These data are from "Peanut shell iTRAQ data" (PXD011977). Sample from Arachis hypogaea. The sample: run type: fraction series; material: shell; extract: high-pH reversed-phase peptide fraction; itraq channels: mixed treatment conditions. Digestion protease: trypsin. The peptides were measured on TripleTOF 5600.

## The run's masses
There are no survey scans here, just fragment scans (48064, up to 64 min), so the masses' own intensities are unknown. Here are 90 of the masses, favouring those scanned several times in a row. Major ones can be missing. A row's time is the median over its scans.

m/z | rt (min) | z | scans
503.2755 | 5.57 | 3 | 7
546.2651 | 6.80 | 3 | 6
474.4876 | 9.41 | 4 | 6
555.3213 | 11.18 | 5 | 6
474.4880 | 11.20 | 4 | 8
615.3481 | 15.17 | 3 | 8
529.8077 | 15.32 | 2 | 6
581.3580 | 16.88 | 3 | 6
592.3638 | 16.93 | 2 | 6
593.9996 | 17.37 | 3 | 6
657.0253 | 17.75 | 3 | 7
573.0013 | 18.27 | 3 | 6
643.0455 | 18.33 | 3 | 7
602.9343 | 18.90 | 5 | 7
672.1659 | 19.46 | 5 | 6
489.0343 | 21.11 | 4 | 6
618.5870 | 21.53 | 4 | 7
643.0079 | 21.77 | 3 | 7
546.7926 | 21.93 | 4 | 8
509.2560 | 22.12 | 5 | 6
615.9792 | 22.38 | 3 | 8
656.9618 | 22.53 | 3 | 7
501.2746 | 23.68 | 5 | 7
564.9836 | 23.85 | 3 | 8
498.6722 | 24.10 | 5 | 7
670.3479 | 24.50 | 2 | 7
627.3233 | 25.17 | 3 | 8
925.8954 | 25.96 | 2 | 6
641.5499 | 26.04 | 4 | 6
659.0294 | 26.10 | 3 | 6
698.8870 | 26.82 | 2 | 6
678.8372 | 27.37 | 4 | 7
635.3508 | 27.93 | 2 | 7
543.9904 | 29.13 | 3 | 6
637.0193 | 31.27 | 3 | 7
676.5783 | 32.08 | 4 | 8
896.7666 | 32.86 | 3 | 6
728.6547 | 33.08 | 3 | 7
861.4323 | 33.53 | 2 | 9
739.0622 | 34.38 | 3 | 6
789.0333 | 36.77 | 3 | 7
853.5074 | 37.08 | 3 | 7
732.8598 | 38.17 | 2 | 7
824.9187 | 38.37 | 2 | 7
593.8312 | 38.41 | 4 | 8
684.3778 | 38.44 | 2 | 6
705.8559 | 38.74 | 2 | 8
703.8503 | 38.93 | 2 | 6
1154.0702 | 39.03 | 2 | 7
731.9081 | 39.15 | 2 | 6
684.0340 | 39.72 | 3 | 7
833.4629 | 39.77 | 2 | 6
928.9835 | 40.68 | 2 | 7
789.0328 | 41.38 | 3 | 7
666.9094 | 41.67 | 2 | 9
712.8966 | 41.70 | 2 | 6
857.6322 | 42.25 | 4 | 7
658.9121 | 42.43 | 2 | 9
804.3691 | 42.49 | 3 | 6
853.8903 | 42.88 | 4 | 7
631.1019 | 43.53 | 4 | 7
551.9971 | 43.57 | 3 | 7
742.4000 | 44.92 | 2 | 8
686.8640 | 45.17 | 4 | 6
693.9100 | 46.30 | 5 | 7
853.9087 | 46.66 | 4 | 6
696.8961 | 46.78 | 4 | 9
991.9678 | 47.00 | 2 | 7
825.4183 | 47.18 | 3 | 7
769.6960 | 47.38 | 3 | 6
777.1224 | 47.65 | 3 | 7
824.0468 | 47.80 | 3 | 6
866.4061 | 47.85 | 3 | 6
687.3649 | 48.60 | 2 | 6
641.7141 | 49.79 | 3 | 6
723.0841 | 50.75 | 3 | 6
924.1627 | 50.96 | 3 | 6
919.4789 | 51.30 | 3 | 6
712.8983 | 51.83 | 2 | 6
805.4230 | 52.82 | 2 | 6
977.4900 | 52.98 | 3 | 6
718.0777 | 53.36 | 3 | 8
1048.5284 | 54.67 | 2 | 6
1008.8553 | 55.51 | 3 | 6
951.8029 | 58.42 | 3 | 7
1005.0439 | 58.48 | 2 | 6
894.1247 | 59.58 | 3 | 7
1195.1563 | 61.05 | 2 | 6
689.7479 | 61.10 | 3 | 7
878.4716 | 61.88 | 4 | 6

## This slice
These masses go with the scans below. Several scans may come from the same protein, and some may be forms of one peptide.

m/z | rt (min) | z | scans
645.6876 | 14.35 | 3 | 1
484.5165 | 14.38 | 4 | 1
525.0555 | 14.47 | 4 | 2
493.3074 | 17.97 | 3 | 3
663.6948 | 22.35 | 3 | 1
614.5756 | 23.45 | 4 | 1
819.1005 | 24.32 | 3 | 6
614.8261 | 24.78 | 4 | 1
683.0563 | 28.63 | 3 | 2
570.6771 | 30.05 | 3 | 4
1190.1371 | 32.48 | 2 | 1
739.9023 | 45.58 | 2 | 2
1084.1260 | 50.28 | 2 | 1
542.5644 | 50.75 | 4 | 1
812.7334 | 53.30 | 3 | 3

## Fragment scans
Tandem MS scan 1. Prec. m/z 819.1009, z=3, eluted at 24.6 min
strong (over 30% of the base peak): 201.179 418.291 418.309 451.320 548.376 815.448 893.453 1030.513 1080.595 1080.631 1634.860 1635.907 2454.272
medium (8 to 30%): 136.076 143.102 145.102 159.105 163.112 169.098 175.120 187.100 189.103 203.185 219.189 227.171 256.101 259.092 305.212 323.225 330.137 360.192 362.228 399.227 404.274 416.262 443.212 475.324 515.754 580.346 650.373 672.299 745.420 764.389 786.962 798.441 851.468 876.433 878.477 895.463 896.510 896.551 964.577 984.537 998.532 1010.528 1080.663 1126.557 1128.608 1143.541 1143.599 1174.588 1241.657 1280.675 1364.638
Candidates, best first:
* (itraq8)-IGPNEPSELAIHENAYGLAR [0.99]
Protein: a variant or close relative of Fructose-bisphosphate aldolase (Ahy_A07g032979, T2B9M0)
Peak identities: 136.076 = imm(Y); 175.120 = y1; 305.212 = whole tag; 416.262 = y4; 418.291 = b1; 475.324 = b2; 515.754 = y9 2+; 650.373 = y6; 798.441 = b5-NH3; 815.448 = b5; 876.433 = y8-NH3; 893.453 = y8; 1030.513 = y9; 1126.557 = y10-NH3; 1128.608 = b8; 1143.599 = y10; 1241.657 = b9

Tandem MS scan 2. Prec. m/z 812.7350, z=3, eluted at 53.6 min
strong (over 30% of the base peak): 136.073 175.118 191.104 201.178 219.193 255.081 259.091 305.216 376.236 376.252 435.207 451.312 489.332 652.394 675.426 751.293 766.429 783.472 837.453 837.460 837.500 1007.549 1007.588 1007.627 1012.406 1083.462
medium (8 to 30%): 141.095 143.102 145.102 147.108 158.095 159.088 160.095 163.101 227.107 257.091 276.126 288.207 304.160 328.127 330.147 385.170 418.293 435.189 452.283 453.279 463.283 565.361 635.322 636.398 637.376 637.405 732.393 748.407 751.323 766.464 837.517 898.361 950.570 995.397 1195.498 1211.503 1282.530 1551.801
Candidates, best first:
* (itraq8)-ALYNALGFAQANFSNDMER [0.99]
Protein: Importin N-terminal domain-containing protein (Ahy_B03g064605, A0A444ZZX6)
Peak identities: 136.073 = imm(Y); 158.095 = y1-NH3; 175.118 = y1; 304.160 = y2; 376.252 = b1; 435.207 = y3; 489.332 = b2; 652.394 = b3; 751.293 = y6; 766.429 = b4; 898.361 = y7; 950.570 = b6; 995.397 = y8-NH3; 1007.588 = b7; 1012.406 = y8; 1083.462 = y9; 1211.503 = y10; 1282.530 = y11

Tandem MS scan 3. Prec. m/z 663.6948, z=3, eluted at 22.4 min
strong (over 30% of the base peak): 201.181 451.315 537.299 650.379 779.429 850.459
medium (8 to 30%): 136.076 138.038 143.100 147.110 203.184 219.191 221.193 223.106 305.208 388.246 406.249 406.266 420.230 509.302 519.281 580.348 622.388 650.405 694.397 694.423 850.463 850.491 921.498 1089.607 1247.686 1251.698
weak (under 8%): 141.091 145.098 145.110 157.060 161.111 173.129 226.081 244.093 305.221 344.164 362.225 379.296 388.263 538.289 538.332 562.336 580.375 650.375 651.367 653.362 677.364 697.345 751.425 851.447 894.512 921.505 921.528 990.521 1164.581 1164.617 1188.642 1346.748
Candidates, best first:
* (itraq8)-TMIEAASSSLNEK(itraq8) [0.99]
Protein: WIT1/2 N-terminal helical bundle domain-containing protein (Ahy_A03g016214, A0A445E2K3)
Peak identities: 226.081 = internal NE-H2O; 244.093 = internal NE; 406.266 = b1; 451.315 = y1; 509.302 = a2; 519.281 = b2-H2O; 537.299 = b2; 622.388 = a3; 650.379 = b3; 677.364 = y3-NH3; 694.397 = y3; 751.425 = a4; 779.429 = b4; 850.463 = b5; 894.512 = y5; 921.505 = b6; 990.521 = b7-H2O; 1164.581 = b9-H2O

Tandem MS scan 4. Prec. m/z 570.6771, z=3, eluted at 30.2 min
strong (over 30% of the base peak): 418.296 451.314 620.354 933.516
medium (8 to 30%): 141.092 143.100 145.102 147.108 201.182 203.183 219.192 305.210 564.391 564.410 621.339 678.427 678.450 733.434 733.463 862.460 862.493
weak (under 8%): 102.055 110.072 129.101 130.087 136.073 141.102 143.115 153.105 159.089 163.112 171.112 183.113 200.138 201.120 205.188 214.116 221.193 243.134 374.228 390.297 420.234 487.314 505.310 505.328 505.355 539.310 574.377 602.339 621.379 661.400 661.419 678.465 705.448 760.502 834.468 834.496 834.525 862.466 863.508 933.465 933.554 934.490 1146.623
Candidates, best first:
* (itraq8)-ISDLEAVNLK(itraq8) [0.99]
Protein: WIT1/2 N-terminal helical bundle domain-containing protein (Ahy_A03g016214, A0A445E2K3)
Peak identities: 102.055 = imm(E); 171.112 = internal AV; 243.134 = internal LE; 305.210 = whole tag; 390.297 = a1; 418.296 = b1; 451.314 = y1; 487.314 = b2-H2O; 505.328 = b2; 564.410 = y2; 602.339 = b3-H2O; 620.354 = b3; 661.419 = y3-NH3; 678.450 = y3; 705.448 = a4; 733.434 = b4; 760.502 = y4-NH3; 862.493 = b5; 933.516 = b6; 1146.623 = b8

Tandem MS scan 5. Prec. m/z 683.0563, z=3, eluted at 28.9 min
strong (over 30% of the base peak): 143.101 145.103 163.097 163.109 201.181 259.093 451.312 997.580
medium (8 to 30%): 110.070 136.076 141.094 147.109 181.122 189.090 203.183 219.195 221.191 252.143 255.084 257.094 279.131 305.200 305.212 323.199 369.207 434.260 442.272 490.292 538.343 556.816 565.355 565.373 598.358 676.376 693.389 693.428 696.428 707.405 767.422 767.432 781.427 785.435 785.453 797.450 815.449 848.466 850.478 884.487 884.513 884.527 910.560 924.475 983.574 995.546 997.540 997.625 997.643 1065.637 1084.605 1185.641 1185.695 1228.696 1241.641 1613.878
Candidates, best first:
* (itraq8)-HLETVVEELQNK(itraq8) [0.99]
Protein: WIT1/2 N-terminal helical bundle domain-containing protein (Ahy_A03g016214, A0A445E2K3)
Peak identities: 110.070 = imm(H); 305.212 = whole tag; 442.272 = b1; 451.312 = y1; 556.816 = b7 2+; 565.355 = y2; 693.428 = y3; 767.432 = b4-H2O; 785.453 = b4; 884.513 = b5; 983.574 = b6

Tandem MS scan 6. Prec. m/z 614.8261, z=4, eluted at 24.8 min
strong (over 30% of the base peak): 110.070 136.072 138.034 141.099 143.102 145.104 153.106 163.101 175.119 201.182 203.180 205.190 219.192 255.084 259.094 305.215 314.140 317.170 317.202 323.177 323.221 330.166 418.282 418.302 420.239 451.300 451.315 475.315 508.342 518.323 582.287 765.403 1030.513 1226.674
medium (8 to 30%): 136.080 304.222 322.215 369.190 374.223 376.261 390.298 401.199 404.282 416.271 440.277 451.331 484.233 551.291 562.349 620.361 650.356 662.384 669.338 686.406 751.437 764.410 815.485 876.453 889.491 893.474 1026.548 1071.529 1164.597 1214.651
Candidates, best first:
* (itraq8)-IGPNEPSELAIHENAYGLAR with an M+1 precursor [0.90]
Protein: a variant or close relative of Fructose-bisphosphate aldolase (Ahy_A07g032979, T2B9M0)
Peak identities: 110.070 = imm(H); 175.119 = y1; 305.215 = whole tag; 317.170 = y6-NH3 2+; 330.166 = internal SEL; 390.298 = a1; 418.302 = b1; 475.315 = b2; 650.356 = y6; 686.406 = b4; 764.410 = y7; 876.453 = y16-H2O 2+; 1030.513 = y9; 1214.651 = y11

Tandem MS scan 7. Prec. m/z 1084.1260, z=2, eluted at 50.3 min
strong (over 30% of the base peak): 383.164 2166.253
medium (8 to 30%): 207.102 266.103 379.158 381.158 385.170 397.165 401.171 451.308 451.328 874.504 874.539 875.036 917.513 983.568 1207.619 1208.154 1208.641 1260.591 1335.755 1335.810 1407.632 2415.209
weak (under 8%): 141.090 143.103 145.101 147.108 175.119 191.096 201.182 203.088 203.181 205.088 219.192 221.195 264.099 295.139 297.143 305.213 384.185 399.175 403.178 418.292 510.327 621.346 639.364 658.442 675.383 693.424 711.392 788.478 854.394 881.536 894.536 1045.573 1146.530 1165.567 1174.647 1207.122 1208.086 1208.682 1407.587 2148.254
Candidates, best first:
* (itraq8)-IQELEQQISTLEK(itraq8) [0.90]
Protein: WIT1/2 N-terminal helical bundle domain-containing protein (Ahy_A03g016214, A0A445E2K3)
Peak identities: 418.292 = b1; 451.308 = y1; 675.383 = b3; 788.478 = b4; 917.513 = b5; 1045.573 = b6

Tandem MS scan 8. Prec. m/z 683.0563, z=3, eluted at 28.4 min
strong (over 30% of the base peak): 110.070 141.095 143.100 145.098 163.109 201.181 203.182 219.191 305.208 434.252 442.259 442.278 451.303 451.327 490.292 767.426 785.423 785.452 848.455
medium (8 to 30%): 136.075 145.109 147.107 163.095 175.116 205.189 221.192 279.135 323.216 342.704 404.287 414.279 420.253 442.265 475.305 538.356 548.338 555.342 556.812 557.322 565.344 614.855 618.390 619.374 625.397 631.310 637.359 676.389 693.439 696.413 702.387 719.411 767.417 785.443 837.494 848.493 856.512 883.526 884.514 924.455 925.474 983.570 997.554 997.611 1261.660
The same precursor as scan 5 and at about the same time. The peaks in common include scan 5's b1, b4, b5, b6 and b7 2+.
Candidates, best first:
* (itraq8)-HLETVVEELQNK(itraq8) [0.99]
Protein: WIT1/2 N-terminal helical bundle domain-containing protein (Ahy_A03g016214, A0A445E2K3)
Peak identities: 110.070 = imm(H); 342.704 = b3 2+; 414.279 = a1; 442.278 = b1; 451.327 = y1; 548.338 = y2-NH3; 556.812 = b7 2+; 676.389 = y3-NH3; 767.426 = b4-H2O; 785.443 = b4; 884.514 = b5; 983.570 = b6

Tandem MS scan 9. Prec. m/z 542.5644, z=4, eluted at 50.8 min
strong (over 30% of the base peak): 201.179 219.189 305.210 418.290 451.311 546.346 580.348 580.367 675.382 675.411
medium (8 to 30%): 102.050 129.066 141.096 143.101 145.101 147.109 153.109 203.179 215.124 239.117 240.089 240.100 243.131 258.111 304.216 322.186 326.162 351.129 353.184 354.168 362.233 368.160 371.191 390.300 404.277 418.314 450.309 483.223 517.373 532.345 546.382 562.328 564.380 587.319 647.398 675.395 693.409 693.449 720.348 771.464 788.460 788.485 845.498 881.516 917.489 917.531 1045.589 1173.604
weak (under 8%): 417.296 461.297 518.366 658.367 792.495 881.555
Same neutral mass as scan 7, at another charge and at about the same time. Recurring here: scan 7's b1, b3, b4, b5, b6 and y1.
Candidates, best first:
* (itraq8)-IQELEQQISTLEK(itraq8) [0.99]
Protein: WIT1/2 N-terminal helical bundle domain-containing protein (Ahy_A03g016214, A0A445E2K3)
Peak identities: 353.184 = internal QEL-H2O; 371.191 = internal QEL; 390.300 = a1; 418.290 = b1; 451.311 = y1; 518.366 = a2; 546.346 = b2; 580.367 = y2; 647.398 = a3; 658.367 = b3-NH3; 675.395 = b3; 693.449 = y3; 771.464 = b4-NH3; 788.485 = b4; 881.516 = y5; 917.531 = b5; 1045.589 = b6

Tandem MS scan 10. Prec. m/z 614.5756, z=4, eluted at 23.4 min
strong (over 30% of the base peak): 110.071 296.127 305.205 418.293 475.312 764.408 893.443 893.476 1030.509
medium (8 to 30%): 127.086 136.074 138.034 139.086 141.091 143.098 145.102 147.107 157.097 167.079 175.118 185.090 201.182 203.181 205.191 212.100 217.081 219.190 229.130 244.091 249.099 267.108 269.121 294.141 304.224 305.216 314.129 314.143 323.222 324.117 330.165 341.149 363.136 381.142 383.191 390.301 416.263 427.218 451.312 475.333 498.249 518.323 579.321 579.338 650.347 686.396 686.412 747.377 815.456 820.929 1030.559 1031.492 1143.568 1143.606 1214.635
Same neutral mass as scan 1, at another charge. Shared peaks include that scan's b1, b2, b5, y1, y4, y8, y9 and y10.
Candidates, best first:
* (itraq8)-IGPNEPSELAIHENAYGLAR [0.99]
Protein: a variant or close relative of Fructose-bisphosphate aldolase (Ahy_A07g032979, T2B9M0)
Peak identities: 110.071 = imm(H); 136.074 = imm(Y); 157.097 = internal PS-CO; 175.118 = y1; 185.090 = internal PS; 217.081 = internal SE; 229.130 = y2-NH3; 244.091 = internal NE; 249.099 = internal HE-H2O; 267.108 = internal HE; 330.165 = internal SEL; 390.301 = a1; 416.263 = y4; 418.293 = b1; 427.218 = internal PSEL; 475.312 = b2; 579.321 = y5; 686.412 = b4; 747.377 = y7-NH3; 764.408 = y7; 815.456 = b5; 820.929 = y15 2+; 893.443 = y8; 1030.509 = y9; 1143.606 = y10; 1214.635 = y11

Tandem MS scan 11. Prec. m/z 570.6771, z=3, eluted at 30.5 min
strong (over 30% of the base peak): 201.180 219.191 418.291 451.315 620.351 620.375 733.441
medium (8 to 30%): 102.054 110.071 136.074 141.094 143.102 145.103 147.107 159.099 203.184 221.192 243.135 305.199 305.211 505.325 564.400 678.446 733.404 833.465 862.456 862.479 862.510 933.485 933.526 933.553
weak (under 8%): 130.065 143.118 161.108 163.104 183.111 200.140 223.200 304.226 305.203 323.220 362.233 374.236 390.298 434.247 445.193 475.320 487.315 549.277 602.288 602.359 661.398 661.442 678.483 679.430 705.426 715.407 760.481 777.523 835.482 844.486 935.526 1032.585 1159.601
Same precursor as scan 4 and at about the same time. Recurring here: that scan's b2, b3, b4, b5, b6, y1, y2 and y3.
Candidates, best first:
* (itraq8)-ISDLEAVNLK(itraq8) [0.99]
Protein: WIT1/2 N-terminal helical bundle domain-containing protein (Ahy_A03g016214, A0A445E2K3)
Peak identities: 102.054 = imm(E); 243.135 = internal LE; 305.211 = whole tag; 390.298 = a1; 418.291 = b1; 445.193 = internal SDLE; 451.315 = y1; 487.315 = b2-H2O; 505.325 = b2; 564.400 = y2; 620.351 = b3; 678.446 = y3; 733.441 = b4; 760.481 = y4-NH3; 777.523 = y4; 844.486 = b5-H2O; 862.479 = b5; 933.526 = b6; 1032.585 = b7

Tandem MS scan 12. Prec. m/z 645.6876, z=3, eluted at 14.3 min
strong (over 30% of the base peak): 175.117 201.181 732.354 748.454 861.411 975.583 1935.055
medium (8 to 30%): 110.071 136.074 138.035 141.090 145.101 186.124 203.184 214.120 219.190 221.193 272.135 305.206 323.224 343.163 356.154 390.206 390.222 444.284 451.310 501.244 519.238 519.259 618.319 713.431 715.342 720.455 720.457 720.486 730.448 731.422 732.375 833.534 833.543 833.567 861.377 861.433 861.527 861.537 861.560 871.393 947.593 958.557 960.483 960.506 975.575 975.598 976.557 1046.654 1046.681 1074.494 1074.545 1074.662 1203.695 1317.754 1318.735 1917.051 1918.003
Candidates, best first:
* (itraq8)-RLSSINVENVETNR [0.99]
Protein: Fructose-bisphosphate aldolase (Ahy_A07g032979, T2B9M0)
Peak identities: 175.117 = y1; 186.124 = internal NV-CO; 214.120 = internal NV; 272.135 = y2-NH3; 343.163 = internal NVE; 390.206 = y3; 501.244 = y4-H2O; 519.259 = y4; 618.319 = y5; 715.342 = y6-NH3; 730.448 = b4-H2O; 731.422 = b4-NH3; 732.354 = y6; 748.454 = b4; 833.543 = a5; 861.411 = y7; 861.537 = b5; 947.593 = a6; 958.557 = b6-NH3; 960.483 = y8; 975.583 = b6; 1046.654 = a7; 1074.662 = b7; 1203.695 = b8; 1317.754 = b9; 1935.055 = parent

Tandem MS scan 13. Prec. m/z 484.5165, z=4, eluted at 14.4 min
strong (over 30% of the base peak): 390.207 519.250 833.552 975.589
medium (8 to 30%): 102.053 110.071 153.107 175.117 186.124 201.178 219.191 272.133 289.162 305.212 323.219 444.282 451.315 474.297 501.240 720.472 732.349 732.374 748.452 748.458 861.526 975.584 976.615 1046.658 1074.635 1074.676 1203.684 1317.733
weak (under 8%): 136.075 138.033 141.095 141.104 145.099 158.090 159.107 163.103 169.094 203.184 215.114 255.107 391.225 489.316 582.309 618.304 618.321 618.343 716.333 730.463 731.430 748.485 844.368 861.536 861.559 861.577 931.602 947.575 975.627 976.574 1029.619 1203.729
Same neutral mass as scan 12, at another charge and at about the same time. Shared peaks include that scan's b6, b7, b8, b9, y1, y3, y4 and y5.
Candidates, best first:
* (itraq8)-RLSSINVENVETNR [0.99]
Protein: Fructose-bisphosphate aldolase (Ahy_A07g032979, T2B9M0)
Peak identities: 102.053 = imm(E); 158.090 = y1-NH3; 175.117 = y1; 272.133 = y2-NH3; 289.162 = y2; 305.212 = whole tag; 390.207 = y3; 501.240 = y4-H2O; 519.250 = y4; 618.321 = y5; 730.463 = b4-H2O; 731.430 = b4-NH3; 732.374 = y6; 748.458 = b4; 833.552 = a5; 844.368 = y7-NH3; 861.536 = b5; 975.589 = b6; 1046.658 = a7; 1074.676 = b7; 1203.684 = b8; 1317.733 = b9

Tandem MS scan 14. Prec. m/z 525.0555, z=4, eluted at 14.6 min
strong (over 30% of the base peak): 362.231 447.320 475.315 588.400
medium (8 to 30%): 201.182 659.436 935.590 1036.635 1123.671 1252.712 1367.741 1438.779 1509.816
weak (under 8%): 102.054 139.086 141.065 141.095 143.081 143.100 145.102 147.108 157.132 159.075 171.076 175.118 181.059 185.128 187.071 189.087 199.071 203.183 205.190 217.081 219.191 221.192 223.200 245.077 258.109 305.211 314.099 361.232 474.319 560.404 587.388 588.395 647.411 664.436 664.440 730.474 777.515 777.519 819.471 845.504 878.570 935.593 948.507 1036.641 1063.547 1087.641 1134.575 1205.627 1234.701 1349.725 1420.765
Candidates, best first:
* (itraq8)-GILAADESTGTIGK(itraq8)R [0.99]
Protein: Fructose-bisphosphate aldolase (Ahy_A07g032979, T2B9M0)
Peak identities: 102.054 = imm(E); 141.065 = internal TG-H2O; 143.081 = internal AA; 157.132 = internal LA-CO; 159.075 = internal TG; 171.076 = internal ST-H2O; 175.118 = y1; 185.128 = internal LA; 187.071 = internal AD; 189.087 = internal ST; 199.071 = internal ES-H2O; 217.081 = internal ES; 245.077 = internal DE; 258.109 = internal AAD; 305.211 = whole tag; 362.231 = b1; 447.320 = a2; 475.315 = b2; 560.404 = a3; 588.400 = b3; 647.411 = y3-NH3; 659.436 = b4; 664.440 = y3; 730.474 = b5; 777.519 = y4; 845.504 = b6; 878.570 = y5; 935.593 = y6; 1036.641 = y7; 1123.671 = y8; 1234.701 = y9-H2O; 1252.712 = y9; 1349.725 = y10-H2O; 1367.741 = y10; 1420.765 = y11-H2O; 1438.779 = y11; 1509.816 = y12

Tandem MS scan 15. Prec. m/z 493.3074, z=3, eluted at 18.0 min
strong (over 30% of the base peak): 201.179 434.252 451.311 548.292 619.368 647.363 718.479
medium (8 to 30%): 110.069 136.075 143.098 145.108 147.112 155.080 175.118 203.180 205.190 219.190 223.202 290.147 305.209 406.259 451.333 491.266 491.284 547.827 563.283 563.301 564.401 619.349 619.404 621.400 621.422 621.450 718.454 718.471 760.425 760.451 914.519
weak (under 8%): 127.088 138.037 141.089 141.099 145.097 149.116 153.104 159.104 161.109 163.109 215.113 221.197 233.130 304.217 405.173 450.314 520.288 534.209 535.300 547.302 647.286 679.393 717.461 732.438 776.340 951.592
Candidates, best first:
* (itraq8)-EGGVLPGIK(itraq8) [0.99]
Protein: Fructose-bisphosphate aldolase (Ahy_A07g032979, T2B9M0)
Peak identities: 155.080 = internal PG; 305.209 = whole tag; 406.259 = a1; 434.252 = b1; 451.311 = y1; 491.284 = b2; 548.292 = b3; 564.401 = y2; 619.368 = a4; 621.422 = y3; 647.363 = b4; 718.479 = y4; 760.451 = b5; 914.519 = b7

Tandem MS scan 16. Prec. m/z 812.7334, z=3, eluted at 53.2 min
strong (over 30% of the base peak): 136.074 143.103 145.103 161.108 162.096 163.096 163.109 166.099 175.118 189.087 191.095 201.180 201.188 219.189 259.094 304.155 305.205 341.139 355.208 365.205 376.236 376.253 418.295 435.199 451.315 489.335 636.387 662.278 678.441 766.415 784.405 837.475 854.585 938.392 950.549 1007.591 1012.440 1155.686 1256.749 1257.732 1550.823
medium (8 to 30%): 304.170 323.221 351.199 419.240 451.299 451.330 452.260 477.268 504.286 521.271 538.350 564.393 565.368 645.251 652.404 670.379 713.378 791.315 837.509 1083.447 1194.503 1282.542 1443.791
Same precursor as scan 2 and at about the same time. Shared peaks include scan 2's b2, b3, b6, b7, y1, y3, y9 and y11.
Candidates, best first:
* (itraq8)-ALYNALGFAQANFSNDMER [0.99]
Protein: Importin N-terminal domain-containing protein (Ahy_B03g064605, A0A444ZZX6)
Peak identities: 136.074 = imm(Y); 175.118 = y1; 376.253 = b1; 435.199 = y3; 489.335 = b2; 652.404 = b3; 837.475 = b5; 950.549 = b6; 1007.591 = b7; 1083.447 = y9; 1194.503 = y10-NH3; 1282.542 = y11

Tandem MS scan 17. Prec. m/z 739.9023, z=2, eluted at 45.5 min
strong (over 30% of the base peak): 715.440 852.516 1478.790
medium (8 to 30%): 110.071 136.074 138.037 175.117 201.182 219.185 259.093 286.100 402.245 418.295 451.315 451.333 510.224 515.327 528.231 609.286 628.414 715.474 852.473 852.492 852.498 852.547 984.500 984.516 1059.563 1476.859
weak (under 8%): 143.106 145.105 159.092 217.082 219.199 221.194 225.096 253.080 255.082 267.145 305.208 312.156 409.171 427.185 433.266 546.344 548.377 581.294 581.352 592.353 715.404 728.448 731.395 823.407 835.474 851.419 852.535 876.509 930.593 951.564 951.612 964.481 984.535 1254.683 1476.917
Candidates, best first:
* (itraq8)-MDHYLLVQR [0.45]
* something else [0.55]
Protein: DUF4283 domain-containing protein (Ahy_A02g005330, A0A445E6U7), if the peptide is right
Peak identities: 110.071 = imm(H); 136.074 = imm(Y); 175.117 = y1; 402.245 = y3; 515.327 = y4; 628.414 = y5; 731.395 = parent-NH3 2+; 964.481 = b5; 1059.563 = b6-H2O

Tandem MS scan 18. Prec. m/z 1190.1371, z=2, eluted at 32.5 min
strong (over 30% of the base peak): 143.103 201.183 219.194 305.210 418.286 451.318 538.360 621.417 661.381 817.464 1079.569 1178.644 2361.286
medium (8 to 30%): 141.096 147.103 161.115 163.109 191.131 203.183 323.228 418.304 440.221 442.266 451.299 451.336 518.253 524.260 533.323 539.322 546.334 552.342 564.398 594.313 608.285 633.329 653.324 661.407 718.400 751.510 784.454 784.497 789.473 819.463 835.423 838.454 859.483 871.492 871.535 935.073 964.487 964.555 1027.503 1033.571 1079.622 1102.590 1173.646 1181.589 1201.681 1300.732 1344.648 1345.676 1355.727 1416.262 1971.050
Candidates, best first:
* (itraq8)-IQDGVFDVSNESYGIK(itraq8) [0.98]
Protein: Ras-related protein RABB1c (Ahy_A04g021041, A0A445DJI2)
Peak identities: 418.304 = b1; 451.318 = y1; 564.398 = y2; 621.417 = y3; 661.381 = b3; 718.400 = b4; 784.497 = y4; 789.473 = a5; 817.464 = b5; 871.535 = y5; 964.555 = b6; 1079.569 = b7; 1178.644 = b8

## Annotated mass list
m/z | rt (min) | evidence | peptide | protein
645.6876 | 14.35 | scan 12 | (itraq8)-RLSSINVENVETNR | Fructose-bisphosphate aldolase (T2B9M0)
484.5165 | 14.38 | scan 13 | (itraq8)-RLSSINVENVETNR | Fructose-bisphosphate aldolase (T2B9M0)
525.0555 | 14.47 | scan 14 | (itraq8)-GILAADESTGTIGK(itraq8)R | Fructose-bisphosphate aldolase (T2B9M0)
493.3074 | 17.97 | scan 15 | (itraq8)-EGGVLPGIK(itraq8) | Fructose-bisphosphate aldolase (T2B9M0)
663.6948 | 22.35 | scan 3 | (itraq8)-TMIEAASSSLNEK(itraq8) | WIT1/2 N-terminal helical bundle domain-containing protein (A0A445E2K3)
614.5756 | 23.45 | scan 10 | (itraq8)-IGPNEPSELAIHENAYGLAR | a variant or close relative of Fructose-bisphosphate aldolase (T2B9M0)
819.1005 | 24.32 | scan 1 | (itraq8)-IGPNEPSELAIHENAYGLAR | a variant or close relative of Fructose-bisphosphate aldolase (T2B9M0)
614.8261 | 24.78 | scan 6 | (itraq8)-IGPNEPSELAIHENAYGLAR with an M+1 precursor | a variant or close relative of Fructose-bisphosphate aldolase (T2B9M0)
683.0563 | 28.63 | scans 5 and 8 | (itraq8)-HLETVVEELQNK(itraq8) | WIT1/2 N-terminal helical bundle domain-containing protein (A0A445E2K3)
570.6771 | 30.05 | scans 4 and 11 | (itraq8)-ISDLEAVNLK(itraq8) | WIT1/2 N-terminal helical bundle domain-containing protein (A0A445E2K3)
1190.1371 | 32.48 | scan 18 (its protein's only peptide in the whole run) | (itraq8)-IQDGVFDVSNESYGIK(itraq8) | Ras-related protein RABB1c (A0A445DJI2) (rests on one peptide)
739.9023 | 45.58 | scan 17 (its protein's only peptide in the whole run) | (itraq8)-MDHYLLVQR (only a guess) | DUF4283 domain-containing protein (A0A445E6U7), if the peptide is right (rests on one peptide)
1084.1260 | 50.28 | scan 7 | (itraq8)-IQELEQQISTLEK(itraq8) | WIT1/2 N-terminal helical bundle domain-containing protein (A0A445E2K3)
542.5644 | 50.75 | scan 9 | (itraq8)-IQELEQQISTLEK(itraq8) | WIT1/2 N-terminal helical bundle domain-containing protein (A0A445E2K3)
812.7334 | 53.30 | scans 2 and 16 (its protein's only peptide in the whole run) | (itraq8)-ALYNALGFAQANFSNDMER | Importin N-terminal domain-containing protein (A0A444ZZX6) (rests on one peptide)

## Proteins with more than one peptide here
- Scans 1, 6, 10, 12, 13, 14 and 15: 4 peptides of Fructose-bisphosphate aldolase (Ahy_A07g032979, T2B9M0) or of its close relatives.
- Scans 3, 4, 5, 7, 8, 9 and 11: 4 peptides of WIT1/2 N-terminal helical bundle domain-containing protein (Ahy_A03g016214, A0A445E2K3). These scans cover residues 344-353, 634-646, 705-717 and 1004-1015 of its 1357 residues.